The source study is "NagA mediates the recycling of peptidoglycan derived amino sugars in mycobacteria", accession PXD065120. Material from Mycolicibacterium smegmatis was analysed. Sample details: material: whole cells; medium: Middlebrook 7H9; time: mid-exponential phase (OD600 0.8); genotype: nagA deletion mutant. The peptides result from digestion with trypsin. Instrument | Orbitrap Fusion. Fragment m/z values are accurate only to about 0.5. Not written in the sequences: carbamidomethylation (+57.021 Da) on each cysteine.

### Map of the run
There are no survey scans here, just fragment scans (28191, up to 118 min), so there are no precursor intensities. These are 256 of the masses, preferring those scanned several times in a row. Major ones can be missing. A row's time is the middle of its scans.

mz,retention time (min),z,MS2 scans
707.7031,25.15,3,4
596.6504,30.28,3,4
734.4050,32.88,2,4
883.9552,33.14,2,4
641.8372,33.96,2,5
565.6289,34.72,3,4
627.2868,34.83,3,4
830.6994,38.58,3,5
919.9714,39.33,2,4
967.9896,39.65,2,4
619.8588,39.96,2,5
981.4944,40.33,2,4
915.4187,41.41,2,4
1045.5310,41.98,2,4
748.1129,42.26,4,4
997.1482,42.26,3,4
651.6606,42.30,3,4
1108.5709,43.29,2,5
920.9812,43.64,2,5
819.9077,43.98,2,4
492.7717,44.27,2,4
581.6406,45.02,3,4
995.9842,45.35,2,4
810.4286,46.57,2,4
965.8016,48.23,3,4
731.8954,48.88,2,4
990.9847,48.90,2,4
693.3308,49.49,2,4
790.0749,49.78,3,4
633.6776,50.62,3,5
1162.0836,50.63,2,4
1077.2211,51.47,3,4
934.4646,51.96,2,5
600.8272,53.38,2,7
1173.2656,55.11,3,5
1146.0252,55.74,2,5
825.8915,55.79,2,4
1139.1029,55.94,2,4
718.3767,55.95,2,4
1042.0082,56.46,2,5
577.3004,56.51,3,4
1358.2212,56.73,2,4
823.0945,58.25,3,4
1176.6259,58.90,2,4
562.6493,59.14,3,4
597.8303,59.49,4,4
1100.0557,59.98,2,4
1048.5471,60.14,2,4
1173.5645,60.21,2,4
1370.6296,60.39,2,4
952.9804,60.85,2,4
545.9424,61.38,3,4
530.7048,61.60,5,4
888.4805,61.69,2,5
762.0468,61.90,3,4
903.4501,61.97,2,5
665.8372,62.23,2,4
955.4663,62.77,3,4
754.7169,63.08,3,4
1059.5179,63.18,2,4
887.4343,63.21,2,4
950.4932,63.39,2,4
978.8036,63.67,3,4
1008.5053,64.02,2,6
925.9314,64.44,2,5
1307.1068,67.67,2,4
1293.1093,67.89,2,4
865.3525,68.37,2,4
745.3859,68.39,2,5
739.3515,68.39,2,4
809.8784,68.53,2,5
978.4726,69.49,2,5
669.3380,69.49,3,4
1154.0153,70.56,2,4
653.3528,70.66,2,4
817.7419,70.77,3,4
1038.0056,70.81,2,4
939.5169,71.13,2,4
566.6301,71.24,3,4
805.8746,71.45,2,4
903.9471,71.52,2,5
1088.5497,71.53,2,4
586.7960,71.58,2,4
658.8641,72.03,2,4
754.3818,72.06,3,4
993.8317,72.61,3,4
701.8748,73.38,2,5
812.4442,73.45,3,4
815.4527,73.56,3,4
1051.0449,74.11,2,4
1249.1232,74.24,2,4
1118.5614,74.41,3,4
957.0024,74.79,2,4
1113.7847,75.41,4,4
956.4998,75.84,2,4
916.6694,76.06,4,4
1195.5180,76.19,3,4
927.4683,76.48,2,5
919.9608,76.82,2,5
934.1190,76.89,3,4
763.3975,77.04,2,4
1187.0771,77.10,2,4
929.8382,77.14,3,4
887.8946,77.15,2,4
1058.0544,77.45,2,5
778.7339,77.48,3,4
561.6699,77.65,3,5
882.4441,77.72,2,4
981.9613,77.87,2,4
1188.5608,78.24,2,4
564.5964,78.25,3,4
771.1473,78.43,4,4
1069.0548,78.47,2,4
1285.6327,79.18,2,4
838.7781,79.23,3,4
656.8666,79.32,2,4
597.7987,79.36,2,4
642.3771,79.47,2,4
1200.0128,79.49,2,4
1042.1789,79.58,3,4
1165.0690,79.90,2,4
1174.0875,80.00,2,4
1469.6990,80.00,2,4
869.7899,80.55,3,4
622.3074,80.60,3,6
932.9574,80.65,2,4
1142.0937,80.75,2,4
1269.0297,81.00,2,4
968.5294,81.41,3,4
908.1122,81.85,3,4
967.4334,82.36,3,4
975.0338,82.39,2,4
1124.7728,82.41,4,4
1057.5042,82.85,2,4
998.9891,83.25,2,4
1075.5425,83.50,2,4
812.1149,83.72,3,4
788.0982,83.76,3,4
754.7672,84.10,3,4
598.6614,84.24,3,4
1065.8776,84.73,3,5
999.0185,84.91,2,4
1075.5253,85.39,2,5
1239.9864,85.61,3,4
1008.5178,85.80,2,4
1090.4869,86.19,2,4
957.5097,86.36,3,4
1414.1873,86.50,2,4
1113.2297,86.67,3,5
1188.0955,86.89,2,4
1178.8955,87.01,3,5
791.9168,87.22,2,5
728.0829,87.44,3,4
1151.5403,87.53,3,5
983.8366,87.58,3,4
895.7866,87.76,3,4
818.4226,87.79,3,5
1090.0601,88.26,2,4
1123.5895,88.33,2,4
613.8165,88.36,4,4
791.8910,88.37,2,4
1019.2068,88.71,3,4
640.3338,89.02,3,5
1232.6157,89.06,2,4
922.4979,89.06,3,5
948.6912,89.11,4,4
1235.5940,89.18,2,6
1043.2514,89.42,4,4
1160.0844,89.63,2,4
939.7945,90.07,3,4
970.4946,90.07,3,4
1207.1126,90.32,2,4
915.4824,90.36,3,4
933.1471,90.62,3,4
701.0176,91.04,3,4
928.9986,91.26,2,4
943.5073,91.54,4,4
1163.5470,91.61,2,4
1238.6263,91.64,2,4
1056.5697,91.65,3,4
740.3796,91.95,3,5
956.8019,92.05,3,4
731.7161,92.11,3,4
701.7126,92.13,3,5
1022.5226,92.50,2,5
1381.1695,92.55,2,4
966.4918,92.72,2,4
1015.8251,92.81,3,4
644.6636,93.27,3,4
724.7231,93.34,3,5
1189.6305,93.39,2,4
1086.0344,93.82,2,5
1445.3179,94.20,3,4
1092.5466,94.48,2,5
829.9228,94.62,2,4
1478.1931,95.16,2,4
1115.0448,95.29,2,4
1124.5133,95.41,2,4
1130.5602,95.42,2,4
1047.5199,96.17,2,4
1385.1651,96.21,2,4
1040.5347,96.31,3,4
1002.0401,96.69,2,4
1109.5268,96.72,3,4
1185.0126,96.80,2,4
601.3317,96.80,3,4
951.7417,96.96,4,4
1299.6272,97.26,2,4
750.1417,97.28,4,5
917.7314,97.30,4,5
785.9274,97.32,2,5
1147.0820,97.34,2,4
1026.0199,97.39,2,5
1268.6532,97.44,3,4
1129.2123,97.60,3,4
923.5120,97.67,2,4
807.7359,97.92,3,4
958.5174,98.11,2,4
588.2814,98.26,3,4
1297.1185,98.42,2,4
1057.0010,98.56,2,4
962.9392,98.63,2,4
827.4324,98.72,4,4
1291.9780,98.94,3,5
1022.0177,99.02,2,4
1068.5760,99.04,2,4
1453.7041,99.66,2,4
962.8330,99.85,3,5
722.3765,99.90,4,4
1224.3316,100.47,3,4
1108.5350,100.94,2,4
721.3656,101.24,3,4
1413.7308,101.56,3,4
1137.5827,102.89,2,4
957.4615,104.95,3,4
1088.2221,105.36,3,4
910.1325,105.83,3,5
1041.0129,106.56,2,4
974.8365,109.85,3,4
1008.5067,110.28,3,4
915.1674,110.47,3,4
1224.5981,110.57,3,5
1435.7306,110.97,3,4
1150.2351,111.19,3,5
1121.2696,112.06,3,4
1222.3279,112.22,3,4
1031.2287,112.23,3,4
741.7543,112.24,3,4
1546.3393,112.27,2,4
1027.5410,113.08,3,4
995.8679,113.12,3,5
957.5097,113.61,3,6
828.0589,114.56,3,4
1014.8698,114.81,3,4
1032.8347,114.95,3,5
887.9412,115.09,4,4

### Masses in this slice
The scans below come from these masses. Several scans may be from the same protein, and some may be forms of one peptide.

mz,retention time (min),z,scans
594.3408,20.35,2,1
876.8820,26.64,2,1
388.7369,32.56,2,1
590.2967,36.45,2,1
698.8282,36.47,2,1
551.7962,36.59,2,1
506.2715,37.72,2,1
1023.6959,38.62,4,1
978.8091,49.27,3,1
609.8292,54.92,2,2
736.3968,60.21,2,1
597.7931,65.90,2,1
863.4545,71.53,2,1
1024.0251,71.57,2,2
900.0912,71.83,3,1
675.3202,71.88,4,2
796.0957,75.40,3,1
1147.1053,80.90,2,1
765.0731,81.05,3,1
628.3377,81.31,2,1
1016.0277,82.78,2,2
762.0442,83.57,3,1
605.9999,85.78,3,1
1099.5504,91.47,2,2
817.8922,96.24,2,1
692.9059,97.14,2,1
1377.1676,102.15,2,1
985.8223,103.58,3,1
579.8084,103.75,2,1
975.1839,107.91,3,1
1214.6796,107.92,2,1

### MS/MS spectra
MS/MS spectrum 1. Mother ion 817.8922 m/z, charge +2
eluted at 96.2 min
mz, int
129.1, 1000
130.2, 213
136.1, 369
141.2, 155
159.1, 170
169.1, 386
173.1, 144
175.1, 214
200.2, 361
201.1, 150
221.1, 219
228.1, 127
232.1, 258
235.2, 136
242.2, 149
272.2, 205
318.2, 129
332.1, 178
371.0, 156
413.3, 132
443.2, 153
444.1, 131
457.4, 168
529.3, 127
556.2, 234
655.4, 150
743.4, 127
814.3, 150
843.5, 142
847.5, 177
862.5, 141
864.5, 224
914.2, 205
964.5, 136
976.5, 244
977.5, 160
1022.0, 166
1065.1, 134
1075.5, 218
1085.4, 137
Sequence: FGIELVECTEYFK
Posterior probability: 90%
Close rivals: nothing close
Source protein: Aspartate--tRNA(Asp/Asn) ligase (aspS, A0QWN3)
Matched peaks:
m/z 129.1: y1-H2O
m/z 136.1: Y immonium
m/z 318.2: b3
m/z 457.4: y3
m/z 847.5: y6
m/z 976.5: y7
m/z 977.5: y7 M+1
m/z 1075.5: y8

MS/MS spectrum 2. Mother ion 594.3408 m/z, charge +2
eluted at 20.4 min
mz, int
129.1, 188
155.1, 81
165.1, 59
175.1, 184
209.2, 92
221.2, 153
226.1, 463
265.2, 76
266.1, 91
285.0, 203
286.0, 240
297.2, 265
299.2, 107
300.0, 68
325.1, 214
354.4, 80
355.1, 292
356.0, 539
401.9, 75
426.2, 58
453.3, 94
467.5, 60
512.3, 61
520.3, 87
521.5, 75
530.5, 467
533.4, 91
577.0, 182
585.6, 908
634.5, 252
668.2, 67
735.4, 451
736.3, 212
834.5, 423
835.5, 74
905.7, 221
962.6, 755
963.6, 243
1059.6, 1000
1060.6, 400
Sequence: KPGAVTTTSAVR
Posterior probability: 99%
Close rivals: nothing close
Source protein: GTP cyclohydrolase 1 (folE, I7FU46)
Matched peaks:
m/z 175.1: y1
m/z 209.2: b2-NH3
m/z 226.1: b2
m/z 265.2: b3-H2O
m/z 266.1: b3-NH3
m/z 354.4: b4
m/z 453.3: b5
m/z 521.5: y11-H2O²⁺
m/z 530.5: y11²⁺
m/z 533.4: y5
m/z 585.6: precursor-H2O²⁺
m/z 634.5: y6
m/z 735.4: y7
m/z 736.3: y7 M+1
m/z 834.5: y8
m/z 835.5: y8 M+1
m/z 905.7: y9
m/z 962.6: y10
m/z 963.6: y10 M+1
m/z 1059.6: y11
m/z 1060.6: y11 M+1

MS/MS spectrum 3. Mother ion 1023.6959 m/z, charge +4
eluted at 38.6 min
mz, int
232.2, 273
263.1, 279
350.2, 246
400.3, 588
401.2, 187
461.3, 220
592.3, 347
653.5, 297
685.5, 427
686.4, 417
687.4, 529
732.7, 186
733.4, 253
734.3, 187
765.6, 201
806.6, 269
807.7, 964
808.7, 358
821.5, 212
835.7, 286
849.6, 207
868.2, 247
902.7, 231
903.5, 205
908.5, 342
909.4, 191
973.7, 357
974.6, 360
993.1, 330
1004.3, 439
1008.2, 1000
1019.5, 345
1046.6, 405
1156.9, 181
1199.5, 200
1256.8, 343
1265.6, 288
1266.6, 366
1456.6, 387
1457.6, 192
Sequence: M(+15.99)DSFESDKPGADQDLNDQHNVISYPGHTEDM(+15.99)ADKPR
Posterior probability: 90%
Close rivals: nothing close
Source protein: Short-chain dehydrogenase/reductase SDR (MSMEI_1739, I7G4W0)
Matched peaks:
m/z 263.1: b2
m/z 350.2: b3
m/z 400.3: y3
m/z 401.2: y3 M+1
m/z 685.5: y12²⁺
m/z 733.4: y6
m/z 908.5: b24³⁺
m/z 973.7: y17²⁺
m/z 1019.5: precursor-H2O⁴⁺
m/z 1046.6: y28³⁺
m/z 1199.5: y32³⁺
m/z 1456.6: y25²⁺

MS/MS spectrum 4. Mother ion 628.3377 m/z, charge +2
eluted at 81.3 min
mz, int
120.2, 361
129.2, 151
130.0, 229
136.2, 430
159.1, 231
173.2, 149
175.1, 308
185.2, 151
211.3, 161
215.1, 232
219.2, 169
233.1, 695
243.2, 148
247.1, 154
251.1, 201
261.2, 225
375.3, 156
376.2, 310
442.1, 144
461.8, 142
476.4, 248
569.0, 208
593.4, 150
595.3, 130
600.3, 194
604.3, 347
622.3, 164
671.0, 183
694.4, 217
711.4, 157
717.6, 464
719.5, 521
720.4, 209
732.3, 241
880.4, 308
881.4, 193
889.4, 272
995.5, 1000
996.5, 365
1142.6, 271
Sequence: LFDYLQTSLR
Posterior probability: 99%
Close rivals: nothing close
Source protein: Aminotransferase/cysteine desulfurase (MSMEI_6196, I7GAN2)
Matched peaks:
m/z 120.2: F immonium
m/z 136.2: Y immonium
m/z 175.1: y1
m/z 233.1: a2
m/z 243.2: b2-H2O
m/z 261.2: b2
m/z 375.3: y3
m/z 376.2: b3
m/z 476.4: y4
m/z 604.3: y5
m/z 717.6: y6
m/z 880.4: y7
m/z 995.5: y8
m/z 996.5: y8 M+1
m/z 1142.6: y9

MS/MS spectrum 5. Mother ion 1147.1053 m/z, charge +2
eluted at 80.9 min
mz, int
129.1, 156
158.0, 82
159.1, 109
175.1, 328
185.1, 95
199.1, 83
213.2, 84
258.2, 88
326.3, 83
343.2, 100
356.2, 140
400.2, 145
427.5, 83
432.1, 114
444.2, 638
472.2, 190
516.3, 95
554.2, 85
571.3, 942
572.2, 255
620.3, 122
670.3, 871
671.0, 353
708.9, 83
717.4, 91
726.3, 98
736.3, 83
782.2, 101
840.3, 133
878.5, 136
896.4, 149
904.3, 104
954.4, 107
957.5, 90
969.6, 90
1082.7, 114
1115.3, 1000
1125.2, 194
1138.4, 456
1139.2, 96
Sequence: ELLIAIGEDPEREGLVDTPAR
Posterior probability: 90%
Close rivals: nothing close
Source protein: GTP cyclohydrolase 1 (folE, I7FU46)
Matched peaks:
m/z 158.0: y1-NH3
m/z 175.1: y1
m/z 343.2: y3
m/z 356.2: b3
m/z 444.2: y4
m/z 670.3: y12²⁺
m/z 954.4: b9
m/z 957.5: y9
m/z 969.6: y18²⁺
m/z 1082.7: y20²⁺
m/z 1138.4: precursor-H2O²⁺

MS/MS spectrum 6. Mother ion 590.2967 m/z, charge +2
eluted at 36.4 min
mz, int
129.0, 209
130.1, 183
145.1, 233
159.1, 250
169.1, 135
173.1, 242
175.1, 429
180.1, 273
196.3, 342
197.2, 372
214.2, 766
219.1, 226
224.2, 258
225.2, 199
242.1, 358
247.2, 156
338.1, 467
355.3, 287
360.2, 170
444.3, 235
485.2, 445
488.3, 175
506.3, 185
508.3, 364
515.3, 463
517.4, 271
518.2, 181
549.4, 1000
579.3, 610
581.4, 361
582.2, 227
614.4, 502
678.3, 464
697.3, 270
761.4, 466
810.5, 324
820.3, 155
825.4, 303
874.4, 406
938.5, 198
Sequence: QLLM(+15.99)VAGM(+15.99)ER
Posterior probability: 99%
Close rivals: nothing close
Source protein: Aspartate--tRNA(Asp/Asn) ligase (aspS, A0QWN3)
Matched peaks:
m/z 175.1: y1
m/z 214.2: a2
m/z 224.2: b2-H2O
m/z 242.1: b2
m/z 355.3: b3
m/z 485.2: b4-NH3
m/z 508.3: y4
m/z 517.4: y9-H2O²⁺
m/z 579.3: y5
m/z 581.4: precursor-H2O²⁺
m/z 678.3: y6
m/z 825.4: y7
m/z 938.5: y8

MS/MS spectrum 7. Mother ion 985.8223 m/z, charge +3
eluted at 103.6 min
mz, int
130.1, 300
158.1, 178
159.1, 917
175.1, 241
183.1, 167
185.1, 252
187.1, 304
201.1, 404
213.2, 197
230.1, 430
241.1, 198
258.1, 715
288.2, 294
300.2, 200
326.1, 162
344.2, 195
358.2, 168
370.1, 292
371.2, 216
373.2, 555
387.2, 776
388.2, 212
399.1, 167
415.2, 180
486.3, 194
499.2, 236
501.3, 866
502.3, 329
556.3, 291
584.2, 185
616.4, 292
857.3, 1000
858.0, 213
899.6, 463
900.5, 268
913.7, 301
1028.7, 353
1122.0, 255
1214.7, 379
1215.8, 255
Sequence: WAEVDIETGELPSWQWEGLIDKPTR
Posterior probability: 99%
Close rivals: nothing close
Source protein: Aminotransferase/cysteine desulfurase (MSMEI_6196, I7GAN2)
Matched peaks:
m/z 158.1: y1-NH3
m/z 159.1: W immonium
m/z 175.1: y1
m/z 187.1: y3²⁺
m/z 230.1: a2
m/z 241.1: b2-NH3
m/z 258.1: b2
m/z 370.1: b3-NH3
m/z 373.2: y3
m/z 387.2: b3
m/z 388.2: b3 M+1
m/z 486.3: b4
m/z 501.3: y4
m/z 502.3: y4 M+1
m/z 584.2: b5-NH3
m/z 616.4: y5
m/z 857.3: y14²⁺ or y22³⁺
m/z 899.6: y8
m/z 900.5: y8 M+1
m/z 913.7: y15²⁺
m/z 1028.7: y9
m/z 1122.0: y19²⁺
m/z 1214.7: y10
m/z 1215.8: y10 M+1

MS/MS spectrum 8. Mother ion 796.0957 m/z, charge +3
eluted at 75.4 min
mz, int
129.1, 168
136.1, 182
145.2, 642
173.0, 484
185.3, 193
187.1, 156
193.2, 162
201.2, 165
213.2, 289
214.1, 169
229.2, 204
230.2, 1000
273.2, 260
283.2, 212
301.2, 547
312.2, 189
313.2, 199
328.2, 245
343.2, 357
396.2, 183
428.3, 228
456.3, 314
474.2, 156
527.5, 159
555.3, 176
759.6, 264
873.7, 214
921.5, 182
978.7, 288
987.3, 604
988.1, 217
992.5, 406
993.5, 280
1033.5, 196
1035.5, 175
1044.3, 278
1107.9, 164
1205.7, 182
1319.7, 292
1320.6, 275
Sequence: TAGALGGIDIVVNNVAYQRPTEK
Posterior probability: 99%
Close rivals: nothing close
Source protein: Short-chain dehydrogenase/reductase SDR (MSMEI_1739, I7G4W0)
Matched peaks:
m/z 129.1: y1-H2O
m/z 136.1: Y immonium
m/z 145.2: a2
m/z 173.0: b2
m/z 230.2: b3
m/z 273.2: a4
m/z 283.2: b4-H2O
m/z 301.2: b4
m/z 396.2: b5-H2O
m/z 456.3: y4-H2O
m/z 474.2: y4
m/z 759.6: y13²⁺
m/z 873.7: y15²⁺
m/z 921.5: y7
m/z 987.3: y18²⁺
m/z 992.5: y8
m/z 993.5: y8 M+1
m/z 1107.9: y21²⁺
m/z 1205.7: y10
m/z 1319.7: y11
m/z 1320.6: y11 M+1

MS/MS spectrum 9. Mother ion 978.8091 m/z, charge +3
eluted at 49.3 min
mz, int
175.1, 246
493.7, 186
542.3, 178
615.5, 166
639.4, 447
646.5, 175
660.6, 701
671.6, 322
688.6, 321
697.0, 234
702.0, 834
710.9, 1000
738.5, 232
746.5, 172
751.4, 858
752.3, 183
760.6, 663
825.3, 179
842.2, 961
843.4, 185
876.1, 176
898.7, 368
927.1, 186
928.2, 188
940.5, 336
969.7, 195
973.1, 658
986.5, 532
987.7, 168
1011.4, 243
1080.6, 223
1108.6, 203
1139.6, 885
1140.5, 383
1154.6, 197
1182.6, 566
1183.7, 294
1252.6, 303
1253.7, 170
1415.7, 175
Sequence: FPGDRDAVQPVHTVYIGAADADEHTPR
Posterior probability: 99%
Close rivals: nothing close
Source protein: Uncharacterized protein (MSMEI_5574, I7GFN8)
Matched peaks:
m/z 175.1: y1
m/z 493.7: b9²⁺
m/z 639.4: y5
m/z 660.6: b12²⁺
m/z 702.0: b13-H2O²⁺
m/z 710.9: b13²⁺
m/z 751.4: b14-H2O²⁺
m/z 760.6: b14²⁺
m/z 825.3: y7
m/z 842.2: b15²⁺
m/z 898.7: b16²⁺
m/z 927.1: b17²⁺
m/z 940.5: y8
m/z 973.1: precursor-H2O³⁺
m/z 986.5: b9
m/z 987.7: b9 M+1
m/z 1011.4: y9
m/z 1139.6: y11
m/z 1140.5: y11 M+1
m/z 1154.6: a11
m/z 1182.6: b11
m/z 1183.7: b11 M+1
m/z 1252.6: y12
m/z 1253.7: y12 M+1
m/z 1415.7: y13

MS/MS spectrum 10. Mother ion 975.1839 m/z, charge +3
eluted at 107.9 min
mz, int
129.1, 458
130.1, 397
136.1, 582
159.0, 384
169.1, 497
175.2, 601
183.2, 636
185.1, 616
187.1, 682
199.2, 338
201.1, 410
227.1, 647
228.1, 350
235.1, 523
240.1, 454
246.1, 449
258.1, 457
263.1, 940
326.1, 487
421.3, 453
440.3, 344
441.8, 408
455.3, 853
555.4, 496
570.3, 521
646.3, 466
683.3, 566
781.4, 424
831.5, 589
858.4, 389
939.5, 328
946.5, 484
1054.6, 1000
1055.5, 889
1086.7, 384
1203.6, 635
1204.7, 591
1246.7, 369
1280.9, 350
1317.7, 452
Sequence: RGLIDLLSADPELDVIGEADSVSQALAR
Posterior probability: 90%
Close rivals: nothing close
Source protein: Two component transcriptional regulatory protein devr (MSMEG_5244, A0R2V2)
Matched peaks:
m/z 129.1: a1
m/z 175.2: y1
m/z 246.1: y2
m/z 440.3: b4
m/z 555.4: b5
m/z 781.4: b7
m/z 831.5: y8
m/z 939.5: b9
m/z 946.5: y9
m/z 1054.6: b10
m/z 1203.6: y12
m/z 1204.7: y12 M+1
m/z 1280.9: b12

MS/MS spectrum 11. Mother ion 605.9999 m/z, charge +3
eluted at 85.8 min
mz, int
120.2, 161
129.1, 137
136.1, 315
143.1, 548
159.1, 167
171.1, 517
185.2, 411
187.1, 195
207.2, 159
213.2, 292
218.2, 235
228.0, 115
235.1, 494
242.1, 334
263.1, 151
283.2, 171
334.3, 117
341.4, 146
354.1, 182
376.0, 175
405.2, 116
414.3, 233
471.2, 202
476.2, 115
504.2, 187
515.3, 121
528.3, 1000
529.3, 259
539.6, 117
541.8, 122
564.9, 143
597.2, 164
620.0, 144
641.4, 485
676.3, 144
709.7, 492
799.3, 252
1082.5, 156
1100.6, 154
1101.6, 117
Sequence: GLAYVLVGEDGTLGGPVAK
Posterior probability: 99%
Close rivals: nothing close
Source protein: Aspartate--tRNA(Asp/Asn) ligase (aspS, A0QWN3)
Matched peaks:
m/z 129.1: y1-H2O
m/z 136.1: Y immonium
m/z 143.1: a2
m/z 159.1: y3²⁺
m/z 171.1: b2
m/z 218.2: y2
m/z 242.1: b3
m/z 405.2: b4
m/z 414.3: y4
m/z 471.2: y5
m/z 476.2: a5
m/z 504.2: b5
m/z 528.3: y6
m/z 529.3: y6 M+1
m/z 541.8: y12-H2O²⁺
m/z 641.4: y7
m/z 799.3: y9
m/z 1082.5: y12-H2O
m/z 1100.6: y12
m/z 1101.6: y12 M+1

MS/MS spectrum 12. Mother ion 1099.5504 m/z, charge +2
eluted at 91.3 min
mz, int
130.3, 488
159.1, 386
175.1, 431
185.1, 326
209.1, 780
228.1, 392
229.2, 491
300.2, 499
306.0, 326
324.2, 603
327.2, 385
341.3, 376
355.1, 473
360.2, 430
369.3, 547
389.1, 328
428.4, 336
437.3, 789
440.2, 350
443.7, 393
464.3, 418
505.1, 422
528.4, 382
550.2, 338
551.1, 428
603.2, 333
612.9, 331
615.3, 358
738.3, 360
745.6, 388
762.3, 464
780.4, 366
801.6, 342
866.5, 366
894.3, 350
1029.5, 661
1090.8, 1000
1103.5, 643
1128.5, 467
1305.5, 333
Sequence: HADLLTELSDGEGDTALALTR
Posterior probability: 99%
Close rivals: nothing close
Source protein: Uncharacterized protein (MSMEI_5574, I7GFN8)
Matched peaks:
m/z 175.1: y1
m/z 209.1: b2
m/z 324.2: b3
m/z 389.1: y3
m/z 437.3: b4
m/z 550.2: b5
m/z 745.6: y7
m/z 762.3: b7-H2O
m/z 780.4: b7
m/z 1090.8: precursor-H2O²⁺
m/z 1103.5: y11
m/z 1305.5: y13

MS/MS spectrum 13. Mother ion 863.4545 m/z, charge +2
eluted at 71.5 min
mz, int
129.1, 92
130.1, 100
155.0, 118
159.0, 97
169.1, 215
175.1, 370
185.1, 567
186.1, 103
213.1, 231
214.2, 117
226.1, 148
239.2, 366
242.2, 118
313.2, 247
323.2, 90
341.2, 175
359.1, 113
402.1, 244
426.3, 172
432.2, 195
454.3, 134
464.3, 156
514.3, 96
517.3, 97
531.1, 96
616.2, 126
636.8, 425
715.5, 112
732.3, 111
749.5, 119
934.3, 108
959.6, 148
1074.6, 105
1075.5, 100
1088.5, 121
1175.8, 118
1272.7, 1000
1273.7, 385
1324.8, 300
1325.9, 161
Sequence: LSGPVPSEEDVVAVATR
Posterior probability: 99%
Close rivals: nothing close
Source protein: Uncharacterized protein (MSMEG_4195, A0QZY6)
Matched peaks:
m/z 175.1: y1
m/z 426.3: a5
m/z 454.3: b5
m/z 517.3: y5
m/z 616.2: y6
m/z 636.8: y12²⁺
m/z 715.5: y7
m/z 749.5: b8-H2O
m/z 959.6: y9
m/z 1088.5: y10
m/z 1175.8: y11
m/z 1272.7: y12
m/z 1273.7: y12 M+1

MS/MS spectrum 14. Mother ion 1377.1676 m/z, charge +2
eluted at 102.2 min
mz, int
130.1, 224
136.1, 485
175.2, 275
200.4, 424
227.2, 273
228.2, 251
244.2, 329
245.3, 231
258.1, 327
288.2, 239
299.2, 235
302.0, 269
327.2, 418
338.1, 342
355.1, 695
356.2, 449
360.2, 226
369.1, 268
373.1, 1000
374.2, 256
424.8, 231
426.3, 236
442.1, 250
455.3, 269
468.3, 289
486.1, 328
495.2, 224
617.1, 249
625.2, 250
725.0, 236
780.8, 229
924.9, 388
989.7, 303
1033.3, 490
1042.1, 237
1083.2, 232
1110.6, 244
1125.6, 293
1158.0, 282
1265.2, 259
Sequence: ENEIMPIQIRPHPYEFSLYYDV
Posterior probability: 25%
Close rivals: AWAAERLDEAITLDDM(+15.99)AAVSAM(+15.99)SKR, 20%; another sequence or form, 55%
Different peptides fit this precursor.
Source protein: Glutamine synthetase (glnA, A0R079), if the peptide is right
Matched peaks (top candidate):
m/z 136.1: Y immonium
m/z 227.2: b2-NH3
m/z 244.2: b2
m/z 355.1: b3-H2O
m/z 373.1: b3
m/z 374.2: b3 M+1
m/z 468.3: b4-H2O
m/z 486.1: b4
m/z 617.1: b5
m/z 1125.6: y18-H2O²⁺

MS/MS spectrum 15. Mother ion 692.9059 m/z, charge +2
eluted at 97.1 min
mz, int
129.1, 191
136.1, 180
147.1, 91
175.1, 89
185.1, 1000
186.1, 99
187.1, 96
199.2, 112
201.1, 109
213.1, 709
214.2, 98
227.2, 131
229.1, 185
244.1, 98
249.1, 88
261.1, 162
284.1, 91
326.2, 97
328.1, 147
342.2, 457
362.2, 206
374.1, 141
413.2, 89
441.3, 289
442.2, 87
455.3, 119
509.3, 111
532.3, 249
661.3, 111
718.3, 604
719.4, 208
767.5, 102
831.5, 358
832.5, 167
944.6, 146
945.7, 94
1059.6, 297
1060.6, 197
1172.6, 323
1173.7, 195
Sequence: VLLDLLGEGLTNK
Posterior probability: 99%
Close rivals: nothing close
Source protein: Two component transcriptional regulatory protein devr (MSMEG_5244, A0R2V2)
Matched peaks:
m/z 129.1: y1-H2O
m/z 147.1: y1
m/z 185.1: a2
m/z 213.1: b2
m/z 244.1: y2-NH3
m/z 261.1: y2
m/z 326.2: b3
m/z 362.2: y3
m/z 413.2: a4
m/z 441.3: b4
m/z 442.2: b4 M+1
m/z 532.3: y5
m/z 661.3: y6
m/z 718.3: y7
m/z 719.4: y7 M+1
m/z 831.5: y8
m/z 832.5: y8 M+1
m/z 944.6: y9
m/z 945.7: y9 M+1
m/z 1059.6: y10
m/z 1060.6: y10 M+1
m/z 1172.6: y11
m/z 1173.7: y11 M+1

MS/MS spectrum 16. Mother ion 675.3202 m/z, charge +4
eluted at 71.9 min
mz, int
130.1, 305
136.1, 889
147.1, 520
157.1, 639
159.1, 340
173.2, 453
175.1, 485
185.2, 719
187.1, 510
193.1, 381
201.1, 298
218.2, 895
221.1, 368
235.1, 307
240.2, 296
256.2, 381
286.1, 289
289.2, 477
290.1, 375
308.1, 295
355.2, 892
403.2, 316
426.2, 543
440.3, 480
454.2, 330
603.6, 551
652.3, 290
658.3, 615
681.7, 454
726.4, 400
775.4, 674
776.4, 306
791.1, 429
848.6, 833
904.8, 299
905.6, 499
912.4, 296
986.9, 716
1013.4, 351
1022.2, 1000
Sequence: EGADVAIAYLDEHDDATHTASLVER
Posterior probability: 99%
Close rivals: nothing close
Source protein: Short-chain dehydrogenase/reductase SDR (MSMEI_1739, I7G4W0)
Matched peaks:
m/z 136.1: Y immonium
m/z 157.1: y1-H2O
m/z 159.1: a2
m/z 175.1: y1
m/z 187.1: b2
m/z 240.2: b3-H2O
m/z 286.1: y2-H2O
m/z 403.2: y3
m/z 652.3: y17-H2O³⁺ or y17-NH3³⁺
m/z 658.3: y12²⁺ or y17³⁺
m/z 681.7: y18³⁺
m/z 726.4: y13²⁺
m/z 775.4: y7
m/z 776.4: y7 M+1
m/z 791.1: y14²⁺
m/z 848.6: y15²⁺
m/z 904.8: y16²⁺
m/z 912.4: y8
m/z 986.9: y17²⁺
m/z 1013.4: y9
m/z 1022.2: y18²⁺

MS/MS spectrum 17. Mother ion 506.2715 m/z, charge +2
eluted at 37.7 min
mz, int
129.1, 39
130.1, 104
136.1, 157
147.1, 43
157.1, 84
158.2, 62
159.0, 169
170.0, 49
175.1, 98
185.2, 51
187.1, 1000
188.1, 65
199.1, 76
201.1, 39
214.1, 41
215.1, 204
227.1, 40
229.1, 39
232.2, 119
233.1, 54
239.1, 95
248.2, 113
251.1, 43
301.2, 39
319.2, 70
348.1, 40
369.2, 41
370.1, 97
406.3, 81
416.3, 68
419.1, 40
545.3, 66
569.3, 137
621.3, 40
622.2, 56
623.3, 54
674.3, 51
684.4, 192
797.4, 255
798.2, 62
Sequence: TLIDYSATK
Posterior probability: 99%
Close rivals: nothing close
Source protein: Short-chain dehydrogenase/reductase SDR (MSMEI_1739, I7G4W0)
Matched peaks:
m/z 129.1: y1-H2O
m/z 130.1: y1-NH3
m/z 136.1: Y immonium
m/z 147.1: y1
m/z 187.1: a2
m/z 215.1: b2
m/z 248.2: y2
m/z 301.2: y3-H2O
m/z 319.2: y3
m/z 406.3: y4
m/z 569.3: y5
m/z 684.4: y6
m/z 797.4: y7

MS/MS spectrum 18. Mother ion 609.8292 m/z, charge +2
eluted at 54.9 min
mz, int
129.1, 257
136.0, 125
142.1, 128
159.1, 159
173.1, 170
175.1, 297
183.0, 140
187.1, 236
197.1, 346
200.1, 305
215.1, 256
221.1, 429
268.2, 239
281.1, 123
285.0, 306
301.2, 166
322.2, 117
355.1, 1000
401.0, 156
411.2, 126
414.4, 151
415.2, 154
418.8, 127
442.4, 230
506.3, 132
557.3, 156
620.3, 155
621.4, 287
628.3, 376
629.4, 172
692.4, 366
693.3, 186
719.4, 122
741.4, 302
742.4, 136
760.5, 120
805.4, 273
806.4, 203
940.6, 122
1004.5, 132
Sequence: LTAQIADALM(+15.99)R
Posterior probability: 99%
Close rivals: nothing close
Source protein: GTP cyclohydrolase 1 (folE, I7FU46)
Matched peaks:
m/z 175.1: y1
m/z 187.1: a2
m/z 197.1: b2-H2O
m/z 215.1: b2
m/z 268.2: b3-H2O
m/z 322.2: y2
m/z 414.4: b4
m/z 506.3: y4
m/z 621.4: y5
m/z 692.4: y6
m/z 693.3: y6 M+1
m/z 805.4: y7
m/z 1004.5: y9

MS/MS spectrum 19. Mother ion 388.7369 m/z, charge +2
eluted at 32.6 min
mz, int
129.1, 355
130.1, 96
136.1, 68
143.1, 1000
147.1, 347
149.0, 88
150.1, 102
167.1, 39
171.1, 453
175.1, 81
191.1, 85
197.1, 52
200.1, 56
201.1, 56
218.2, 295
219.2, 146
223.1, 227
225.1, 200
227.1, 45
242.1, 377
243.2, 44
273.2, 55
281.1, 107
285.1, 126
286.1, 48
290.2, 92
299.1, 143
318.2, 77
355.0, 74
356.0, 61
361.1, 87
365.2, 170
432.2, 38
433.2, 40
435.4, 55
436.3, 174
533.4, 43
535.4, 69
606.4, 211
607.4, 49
Sequence: AVAVAFAK
Posterior probability: 99%
Close rivals: nothing close
Source protein: Short-chain dehydrogenase/reductase SDR (MSMEI_1739, I7G4W0)
Matched peaks:
m/z 129.1: y1-H2O
m/z 143.1: a2
m/z 147.1: y1
m/z 171.1: b2
m/z 200.1: y2-H2O
m/z 201.1: y2-NH3
m/z 218.2: y2
m/z 242.1: b3
m/z 365.2: y3
m/z 436.3: y4
m/z 535.4: y5
m/z 606.4: y6
m/z 607.4: y6 M+1

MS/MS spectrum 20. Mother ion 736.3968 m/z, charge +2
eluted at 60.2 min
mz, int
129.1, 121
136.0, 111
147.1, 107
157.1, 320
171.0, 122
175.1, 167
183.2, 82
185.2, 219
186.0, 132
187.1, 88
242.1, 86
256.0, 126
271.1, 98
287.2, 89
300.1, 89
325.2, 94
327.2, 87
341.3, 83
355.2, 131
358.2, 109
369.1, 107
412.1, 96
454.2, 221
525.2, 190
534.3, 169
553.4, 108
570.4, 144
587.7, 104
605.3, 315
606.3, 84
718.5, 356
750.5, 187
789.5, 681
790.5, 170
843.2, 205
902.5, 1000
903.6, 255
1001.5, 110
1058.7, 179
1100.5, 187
Sequence: LADNGVLAIANASSR
Posterior probability: 99%
Close rivals: nothing close
Source protein: Aminotransferase/cysteine desulfurase (MSMEI_6196, I7GAN2)
Matched peaks:
m/z 157.1: a2 or y1-H2O
m/z 175.1: y1
m/z 185.2: b2
m/z 300.1: b3
m/z 454.2: b5-NH3
m/z 534.3: y5
m/z 553.4: b6-NH3
m/z 570.4: b6
m/z 605.3: y6
m/z 606.3: y6 M+1
m/z 718.5: y7
m/z 789.5: y8
m/z 790.5: y8 M+1
m/z 902.5: y9
m/z 903.6: y9 M+1
m/z 1001.5: y10
m/z 1058.7: y11

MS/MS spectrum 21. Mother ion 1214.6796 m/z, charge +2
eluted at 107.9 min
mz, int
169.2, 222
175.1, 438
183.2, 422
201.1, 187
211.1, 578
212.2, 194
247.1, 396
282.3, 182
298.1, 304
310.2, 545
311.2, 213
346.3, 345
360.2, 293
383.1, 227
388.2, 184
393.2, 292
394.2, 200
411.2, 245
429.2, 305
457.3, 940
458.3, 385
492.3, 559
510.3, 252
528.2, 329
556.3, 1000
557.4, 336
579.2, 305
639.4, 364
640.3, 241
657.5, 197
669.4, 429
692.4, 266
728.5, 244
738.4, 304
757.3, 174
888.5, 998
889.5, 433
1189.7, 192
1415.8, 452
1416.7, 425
Sequence: SLPLVM(+15.99)VIGSPETSIPVLSFAVR
Posterior probability: 99%
Close rivals: nothing close
Source protein: Aminotransferase/cysteine desulfurase (MSMEI_6196, I7GAN2)
Matched peaks:
m/z 175.1: y1
m/z 183.2: b2-H2O
m/z 201.1: b2
m/z 298.1: b3
m/z 393.2: b4-H2O
m/z 411.2: b4
m/z 492.3: y4
m/z 510.3: b5
m/z 579.2: y5
m/z 639.4: b6-H2O
m/z 657.5: b6
m/z 692.4: y6
m/z 728.5: a7
m/z 738.4: b7-H2O
m/z 888.5: y8
m/z 889.5: y8 M+1
m/z 1189.7: y11
m/z 1415.8: y13
m/z 1416.7: y13 M+1

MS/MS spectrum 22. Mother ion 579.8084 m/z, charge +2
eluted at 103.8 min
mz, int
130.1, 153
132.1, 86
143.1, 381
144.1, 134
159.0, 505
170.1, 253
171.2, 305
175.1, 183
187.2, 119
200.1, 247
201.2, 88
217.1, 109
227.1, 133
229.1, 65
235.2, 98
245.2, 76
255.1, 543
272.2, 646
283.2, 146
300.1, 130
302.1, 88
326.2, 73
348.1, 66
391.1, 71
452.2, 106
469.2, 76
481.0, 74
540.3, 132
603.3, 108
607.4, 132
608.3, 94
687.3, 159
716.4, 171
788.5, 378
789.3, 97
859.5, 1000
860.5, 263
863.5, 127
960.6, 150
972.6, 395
Sequence: WLATFAFFR
Posterior probability: 99%
Close rivals: nothing close
Source protein: Uncharacterized protein (MSMEI_5574, I7GFN8)
Matched peaks:
m/z 175.1: y1
m/z 272.2: a2
m/z 283.2: b2-NH3
m/z 300.1: b2
m/z 452.2: y3-NH3
m/z 469.2: y3
m/z 540.3: y4
m/z 687.3: y5
m/z 788.5: y6
m/z 789.3: y6 M+1
m/z 859.5: y7
m/z 860.5: y7 M+1
m/z 972.6: y8

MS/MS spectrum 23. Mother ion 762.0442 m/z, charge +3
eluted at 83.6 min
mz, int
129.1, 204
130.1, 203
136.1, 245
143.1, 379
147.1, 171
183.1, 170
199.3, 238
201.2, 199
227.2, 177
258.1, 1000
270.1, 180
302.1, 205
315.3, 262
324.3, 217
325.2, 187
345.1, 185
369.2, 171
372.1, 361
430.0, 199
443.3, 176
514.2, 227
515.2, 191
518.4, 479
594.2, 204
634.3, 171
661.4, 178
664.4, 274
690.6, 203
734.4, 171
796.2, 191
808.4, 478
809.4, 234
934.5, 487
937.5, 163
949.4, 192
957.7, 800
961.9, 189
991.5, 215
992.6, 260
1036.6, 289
Sequence: DGLVAHVGANPGDCIFFAAGPAK
Posterior probability: 90%
Close rivals: nothing close
Source protein: Aspartate--tRNA(Asp/Asn) ligase (aspS, A0QWN3)
Matched peaks:
m/z 129.1: y1-H2O
m/z 147.1: y1
m/z 258.1: a3
m/z 315.3: y3
m/z 372.1: y4
m/z 443.3: y5
m/z 514.2: y6
m/z 634.3: y19³⁺
m/z 661.4: y7
m/z 664.4: a7
m/z 808.4: y8
m/z 809.4: y8 M+1
m/z 934.5: b10

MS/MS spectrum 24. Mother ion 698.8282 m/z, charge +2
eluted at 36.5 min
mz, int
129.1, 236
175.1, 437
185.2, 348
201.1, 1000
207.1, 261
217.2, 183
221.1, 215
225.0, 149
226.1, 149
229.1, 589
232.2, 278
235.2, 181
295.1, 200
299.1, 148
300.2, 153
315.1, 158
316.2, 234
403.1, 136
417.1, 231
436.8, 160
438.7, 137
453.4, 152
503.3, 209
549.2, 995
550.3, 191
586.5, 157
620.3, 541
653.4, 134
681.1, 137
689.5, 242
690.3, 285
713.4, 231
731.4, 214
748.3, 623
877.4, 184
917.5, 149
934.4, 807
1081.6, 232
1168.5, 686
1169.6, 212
Sequence: VESFGEQAPYNR
Posterior probability: 99%
Close rivals: nothing close
Source protein: Short-chain dehydrogenase/reductase SDR (MSMEI_1739, I7G4W0)
Matched peaks:
m/z 175.1: y1
m/z 201.1: a2
m/z 229.1: b2
m/z 299.1: b3-NH3
m/z 316.2: b3
m/z 549.2: y4
m/z 550.3: y4 M+1
m/z 620.3: y5
m/z 731.4: y6-NH3
m/z 748.3: y6
m/z 877.4: y7
m/z 934.4: y8
m/z 1081.6: y9
m/z 1168.5: y10
m/z 1169.6: y10 M+1

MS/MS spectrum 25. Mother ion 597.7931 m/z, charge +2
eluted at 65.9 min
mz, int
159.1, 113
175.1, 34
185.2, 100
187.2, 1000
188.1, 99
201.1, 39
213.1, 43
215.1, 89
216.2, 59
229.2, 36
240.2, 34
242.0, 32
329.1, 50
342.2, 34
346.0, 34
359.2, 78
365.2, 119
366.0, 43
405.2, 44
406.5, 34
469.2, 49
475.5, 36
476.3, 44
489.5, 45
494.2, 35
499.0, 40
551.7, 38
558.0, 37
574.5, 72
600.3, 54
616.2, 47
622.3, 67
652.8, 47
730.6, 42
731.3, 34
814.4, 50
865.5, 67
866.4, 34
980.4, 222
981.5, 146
Sequence: TLDGWQEFAK
Posterior probability: 99%
Close rivals: nothing close
Source protein: Aspartate--tRNA(Asp/Asn) ligase (aspS, A0QWN3)
Matched peaks:
m/z 159.1: W immonium
m/z 187.2: a2
m/z 201.1: y2-NH3
m/z 215.1: b2
m/z 359.2: a4
m/z 365.2: y3
m/z 476.3: y4-H2O
m/z 494.2: y4
m/z 622.3: y5
m/z 865.5: y7
m/z 866.4: y7 M+1
m/z 980.4: y8
m/z 981.5: y8 M+1

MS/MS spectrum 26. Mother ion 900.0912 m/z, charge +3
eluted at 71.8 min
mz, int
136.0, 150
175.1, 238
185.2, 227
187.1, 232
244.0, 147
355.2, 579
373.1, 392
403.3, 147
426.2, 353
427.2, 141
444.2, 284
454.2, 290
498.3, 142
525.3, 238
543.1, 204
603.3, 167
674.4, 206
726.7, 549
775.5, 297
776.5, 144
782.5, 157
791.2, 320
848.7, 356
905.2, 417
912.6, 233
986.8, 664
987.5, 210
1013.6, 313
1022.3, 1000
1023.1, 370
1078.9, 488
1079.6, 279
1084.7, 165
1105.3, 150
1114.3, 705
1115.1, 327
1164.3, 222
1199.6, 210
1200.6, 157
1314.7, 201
Same neutral mass as scan 16, in a different charge state and at about the same time. The peaks in common include that scan's y8, y9, y13²⁺, y14²⁺, y15²⁺, y16²⁺, y17²⁺ and y18²⁺.
Sequence: EGADVAIAYLDEHDDATHTASLVER
Posterior probability: 99%
Close rivals: nothing close
Source protein: Short-chain dehydrogenase/reductase SDR (MSMEI_1739, I7G4W0)
Matched peaks:
m/z 136.0: Y immonium
m/z 175.1: y1
m/z 187.1: b2
m/z 355.2: b4-H2O
m/z 373.1: b4
m/z 403.3: y3
m/z 444.2: a5
m/z 454.2: b5-H2O
m/z 498.3: y4-H2O or y9-H2O²⁺
m/z 525.3: b6-H2O
m/z 543.1: y10²⁺ or b6
m/z 603.3: y5
m/z 674.4: y6
m/z 726.7: y13²⁺
m/z 775.5: y7
m/z 776.5: y7 M+1
m/z 791.2: y14²⁺
m/z 848.7: y15²⁺
m/z 905.2: y16²⁺
m/z 912.6: y8
m/z 986.8: y17²⁺
m/z 1013.6: y9
m/z 1022.3: y18²⁺
m/z 1078.9: y19²⁺
m/z 1084.7: y10
m/z 1105.3: y20-H2O²⁺
m/z 1114.3: y20²⁺
m/z 1199.6: y11
m/z 1200.6: y11 M+1
m/z 1314.7: y12

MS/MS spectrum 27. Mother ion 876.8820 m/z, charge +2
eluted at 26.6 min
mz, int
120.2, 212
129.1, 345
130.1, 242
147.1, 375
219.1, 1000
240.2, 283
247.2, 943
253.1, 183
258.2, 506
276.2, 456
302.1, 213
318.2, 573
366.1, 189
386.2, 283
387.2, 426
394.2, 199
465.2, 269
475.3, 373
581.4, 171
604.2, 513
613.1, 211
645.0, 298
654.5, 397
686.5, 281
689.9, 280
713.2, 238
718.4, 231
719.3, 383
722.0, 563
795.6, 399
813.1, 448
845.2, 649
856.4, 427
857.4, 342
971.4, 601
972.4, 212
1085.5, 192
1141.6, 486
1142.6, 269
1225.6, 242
Sequence: VFAM(+15.99)M(+15.99)GIDHDEAQEK
Posterior probability: 99%
Close rivals: nothing close
Source protein: Aspartate--tRNA(Asp/Asn) ligase (aspS, A0QWN3)
Matched peaks:
m/z 120.2: F immonium
m/z 129.1: y1-H2O
m/z 147.1: y1
m/z 219.1: a2
m/z 247.2: b2
m/z 258.2: y2-H2O
m/z 276.2: y2
m/z 318.2: b3
m/z 386.2: y3-H2O
m/z 465.2: b4
m/z 475.3: y4
m/z 604.2: y5
m/z 645.0: y11²⁺
m/z 718.4: y12²⁺
m/z 719.3: y6
m/z 856.4: y7
m/z 971.4: y8
m/z 972.4: y8 M+1
m/z 1141.6: y10
m/z 1142.6: y10 M+1

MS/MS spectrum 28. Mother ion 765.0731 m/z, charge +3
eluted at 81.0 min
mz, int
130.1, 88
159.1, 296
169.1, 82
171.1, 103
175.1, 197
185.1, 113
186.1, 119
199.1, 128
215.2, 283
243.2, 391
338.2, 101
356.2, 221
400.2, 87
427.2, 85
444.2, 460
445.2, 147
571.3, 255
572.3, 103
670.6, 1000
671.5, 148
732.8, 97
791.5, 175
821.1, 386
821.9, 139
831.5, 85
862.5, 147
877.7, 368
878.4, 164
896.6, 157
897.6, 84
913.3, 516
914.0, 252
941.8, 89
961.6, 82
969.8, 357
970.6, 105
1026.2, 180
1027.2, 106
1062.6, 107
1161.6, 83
Same neutral mass as scan 5, in a different charge state and at about the same time. The peaks in common include scan 5's b3, y1, y4, y12²⁺ and y18²⁺.
Sequence: ELLIAIGEDPEREGLVDTPAR
Posterior probability: 90%
Close rivals: nothing close
Source protein: GTP cyclohydrolase 1 (folE, I7FU46)
Matched peaks:
m/z 175.1: y1
m/z 215.2: a2
m/z 243.2: b2
m/z 338.2: b3-H2O
m/z 356.2: b3
m/z 427.2: y4-NH3
m/z 444.2: y4
m/z 445.2: y4 M+1
m/z 670.6: y12²⁺
m/z 821.1: y15²⁺
m/z 877.7: y16²⁺
m/z 913.3: y17²⁺
m/z 969.8: y18²⁺
m/z 1026.2: y19²⁺

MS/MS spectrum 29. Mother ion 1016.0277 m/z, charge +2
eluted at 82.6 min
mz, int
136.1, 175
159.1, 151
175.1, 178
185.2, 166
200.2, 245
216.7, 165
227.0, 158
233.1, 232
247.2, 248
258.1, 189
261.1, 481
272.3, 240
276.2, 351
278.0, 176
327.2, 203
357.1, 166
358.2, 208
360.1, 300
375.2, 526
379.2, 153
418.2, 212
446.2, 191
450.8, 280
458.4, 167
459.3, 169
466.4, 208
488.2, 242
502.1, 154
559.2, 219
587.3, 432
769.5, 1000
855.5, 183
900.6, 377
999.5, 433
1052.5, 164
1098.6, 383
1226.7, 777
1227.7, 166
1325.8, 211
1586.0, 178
Sequence: VFQAPYVGAVVMPGGASQPR
Posterior probability: 99%
Close rivals: nothing close
Source protein: Aspartate--tRNA(Asp/Asn) ligase (aspS, A0QWN3)
Matched peaks:
m/z 136.1: Y immonium
m/z 175.1: y1
m/z 247.2: b2
m/z 272.3: y2
m/z 357.1: b3-H2O
m/z 358.2: b3-NH3
m/z 375.2: b3
m/z 418.2: a4
m/z 446.2: b4
m/z 769.5: y8
m/z 900.6: y9
m/z 999.5: y10
m/z 1098.6: y11
m/z 1226.7: y13
m/z 1227.7: y13 M+1
m/z 1325.8: y14
m/z 1586.0: y16

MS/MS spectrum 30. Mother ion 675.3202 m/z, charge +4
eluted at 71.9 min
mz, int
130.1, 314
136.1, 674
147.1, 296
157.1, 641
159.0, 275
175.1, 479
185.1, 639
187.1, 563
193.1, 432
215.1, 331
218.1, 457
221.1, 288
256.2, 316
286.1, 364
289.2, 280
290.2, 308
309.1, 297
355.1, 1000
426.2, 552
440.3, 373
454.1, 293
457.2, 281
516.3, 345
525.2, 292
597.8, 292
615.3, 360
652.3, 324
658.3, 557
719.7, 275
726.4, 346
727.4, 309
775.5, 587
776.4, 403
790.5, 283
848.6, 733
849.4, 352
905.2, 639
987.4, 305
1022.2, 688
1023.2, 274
Same precursor as scan 16 and at about the same time. Shared peaks include scan 16's b2, y1, y7, y13²⁺, y15²⁺, y16²⁺ and y18²⁺.
Sequence: EGADVAIAYLDEHDDATHTASLVER
Posterior probability: 99%
Close rivals: nothing close
Source protein: Short-chain dehydrogenase/reductase SDR (MSMEI_1739, I7G4W0)
Matched peaks:
m/z 136.1: Y immonium
m/z 157.1: y1-H2O
m/z 159.0: a2
m/z 175.1: y1
m/z 187.1: b2
m/z 454.1: b5-H2O
m/z 457.2: y8²⁺
m/z 516.3: y4
m/z 525.2: b6-H2O
m/z 597.8: y16-H2O³⁺
m/z 615.3: b12-H2O²⁺
m/z 658.3: y12²⁺ or y17³⁺
m/z 719.7: y19³⁺
m/z 726.4: y13²⁺
m/z 775.5: y7
m/z 848.6: y15²⁺
m/z 905.2: y16²⁺
m/z 1022.2: y18²⁺

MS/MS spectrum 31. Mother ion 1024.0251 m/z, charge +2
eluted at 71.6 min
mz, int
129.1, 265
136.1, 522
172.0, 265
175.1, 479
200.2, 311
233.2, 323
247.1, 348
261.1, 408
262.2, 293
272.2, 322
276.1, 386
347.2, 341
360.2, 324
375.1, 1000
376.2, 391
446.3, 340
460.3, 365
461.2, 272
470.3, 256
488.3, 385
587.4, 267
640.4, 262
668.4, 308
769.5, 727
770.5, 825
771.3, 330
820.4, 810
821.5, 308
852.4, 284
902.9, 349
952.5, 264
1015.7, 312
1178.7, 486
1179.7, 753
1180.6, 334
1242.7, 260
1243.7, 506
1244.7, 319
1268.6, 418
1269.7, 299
Relative to scan 29, this peptide measures about 15.99 Da heavier. The peaks in common include scan 29's b2, b3, b4, y1, y2 and y8. Moved by the same mass: that scan's y13 to 1242.7.
Sequence: VFQAPYVGAVVM(+15.99)PGGASQPR
Posterior probability: 90%
Close rivals: nothing close
Source protein: Aspartate--tRNA(Asp/Asn) ligase (aspS, A0QWN3)
Matched peaks:
m/z 136.1: Y immonium
m/z 175.1: y1
m/z 247.1: b2
m/z 272.2: y2
m/z 347.2: a3
m/z 375.1: b3
m/z 446.3: b4
m/z 470.3: y4-NH3
m/z 769.5: y8
m/z 1242.7: y13

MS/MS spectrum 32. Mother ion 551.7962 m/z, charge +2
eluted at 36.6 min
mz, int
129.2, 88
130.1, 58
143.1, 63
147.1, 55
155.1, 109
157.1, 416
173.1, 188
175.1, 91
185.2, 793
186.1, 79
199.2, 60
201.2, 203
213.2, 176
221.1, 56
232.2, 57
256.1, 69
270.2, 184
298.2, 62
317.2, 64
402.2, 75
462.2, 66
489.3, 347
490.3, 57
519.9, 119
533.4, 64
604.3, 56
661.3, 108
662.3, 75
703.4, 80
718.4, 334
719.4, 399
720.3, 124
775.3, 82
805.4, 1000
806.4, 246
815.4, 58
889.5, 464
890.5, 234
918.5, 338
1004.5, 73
Sequence: ALISGGDSGIGR
Posterior probability: 99%
Close rivals: nothing close
Source protein: Short-chain dehydrogenase/reductase SDR (MSMEI_1739, I7G4W0)
Matched peaks:
m/z 157.1: a2 or y1-H2O
m/z 175.1: y1
m/z 185.2: b2
m/z 232.2: y2
m/z 270.2: a3
m/z 298.2: b3
m/z 402.2: y4
m/z 489.3: y5
m/z 490.3: y5 M+1
m/z 604.3: y6
m/z 661.3: y7
m/z 718.4: y8
m/z 805.4: y9
m/z 806.4: y9 M+1
m/z 918.5: y10

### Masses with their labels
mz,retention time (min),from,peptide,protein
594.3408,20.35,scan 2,KPGAVTTTSAVR,folE
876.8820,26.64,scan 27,VFAM(+15.99)M(+15.99)GIDHDEAQEK,aspS
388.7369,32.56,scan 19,AVAVAFAK,Short-chain dehydrogenase/reductase SDR (I7G4W0)
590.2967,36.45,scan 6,QLLM(+15.99)VAGM(+15.99)ER,aspS
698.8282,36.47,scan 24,VESFGEQAPYNR,Short-chain dehydrogenase/reductase SDR (I7G4W0)
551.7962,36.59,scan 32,ALISGGDSGIGR,Short-chain dehydrogenase/reductase SDR (I7G4W0)
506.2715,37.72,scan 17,TLIDYSATK,Short-chain dehydrogenase/reductase SDR (I7G4W0)
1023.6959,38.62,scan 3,M(+15.99)DSFESDKPGADQDLNDQHNVISYPGHTEDM(+15.99)ADKPR,Short-chain dehydrogenase/reductase SDR (I7G4W0)
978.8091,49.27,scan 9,FPGDRDAVQPVHTVYIGAADADEHTPR,Uncharacterized protein (I7GFN8)
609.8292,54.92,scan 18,LTAQIADALM(+15.99)R,folE
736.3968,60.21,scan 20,LADNGVLAIANASSR,Aminotransferase/cysteine desulfurase (I7GAN2)
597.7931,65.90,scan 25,TLDGWQEFAK,aspS
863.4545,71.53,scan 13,LSGPVPSEEDVVAVATR,Uncharacterized protein (A0QZY6)
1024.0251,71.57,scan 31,VFQAPYVGAVVM(+15.99)PGGASQPR,aspS
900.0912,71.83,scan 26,EGADVAIAYLDEHDDATHTASLVER,Short-chain dehydrogenase/reductase SDR (I7G4W0)
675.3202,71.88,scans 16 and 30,EGADVAIAYLDEHDDATHTASLVER,Short-chain dehydrogenase/reductase SDR (I7G4W0)
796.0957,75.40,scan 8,TAGALGGIDIVVNNVAYQRPTEK,Short-chain dehydrogenase/reductase SDR (I7G4W0)
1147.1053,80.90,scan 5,ELLIAIGEDPEREGLVDTPAR,folE
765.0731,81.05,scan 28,ELLIAIGEDPEREGLVDTPAR,folE
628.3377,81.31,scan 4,LFDYLQTSLR,Aminotransferase/cysteine desulfurase (I7GAN2)
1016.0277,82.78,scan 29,VFQAPYVGAVVMPGGASQPR,aspS
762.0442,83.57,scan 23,DGLVAHVGANPGDCIFFAAGPAK,aspS
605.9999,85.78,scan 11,GLAYVLVGEDGTLGGPVAK,aspS
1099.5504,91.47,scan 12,HADLLTELSDGEGDTALALTR,Uncharacterized protein (I7GFN8)
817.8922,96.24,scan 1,FGIELVECTEYFK,aspS
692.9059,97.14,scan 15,VLLDLLGEGLTNK,Two component transcriptional regulatory protein devr (A0R2V2)
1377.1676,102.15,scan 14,ENEIMPIQIRPHPYEFSLYYDV (only a guess),"glnA, if the peptide is right"
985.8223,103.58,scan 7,WAEVDIETGELPSWQWEGLIDKPTR,Aminotransferase/cysteine desulfurase (I7GAN2)
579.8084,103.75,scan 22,WLATFAFFR,Uncharacterized protein (I7GFN8)
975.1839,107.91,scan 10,RGLIDLLSADPELDVIGEADSVSQALAR,Two component transcriptional regulatory protein devr (A0R2V2)
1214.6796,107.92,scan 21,SLPLVM(+15.99)VIGSPETSIPVLSFAVR,Aminotransferase/cysteine desulfurase (I7GAN2)

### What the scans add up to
- Scans 1, 6, 11, 23, 25, 27, 29 and 31: 7 peptides of Aspartate--tRNA(Asp/Asn) ligase (aspS, A0QWN3). These scans cover residues 198-207, 287-299, 305-324, 326-335, 341-359, 367-389 and 499-513 of its 598 residues.
- Scans 2, 5, 18 and 28: 3 peptides of GTP cyclohydrolase 1 (folE, I7FU46). These scans cover residues 28-48, 137-147 and 172-183 of its 203 residues.
- Scans 3, 8, 16, 17, 19, 24, 26, 30 and 32: 7 peptides of Short-chain dehydrogenase/reductase SDR (MSMEI_1739, I7G4W0). These scans cover residues 1-36, 53-97, 122-144, 195-203 and 246-257 of its 295 residues.
- Scans 4, 7, 20 and 21: 4 peptides of Aminotransferase/cysteine desulfurase (MSMEI_6196, I7GAN2). These scans cover residues 135-159, 303-335 and 346-360 of its 398 residues.
- Scans 9, 12 and 22: 3 peptides of Uncharacterized protein (MSMEI_5574, I7GFN8). These scans cover residues 38-64, 77-97 and 336-344 of its 412 residues.
- Scans 10 and 15: 2 peptides of Two component transcriptional regulatory protein devr (MSMEG_5244, A0R2V2). These scans cover residues 15-42 and 156-168 of its 211 residues.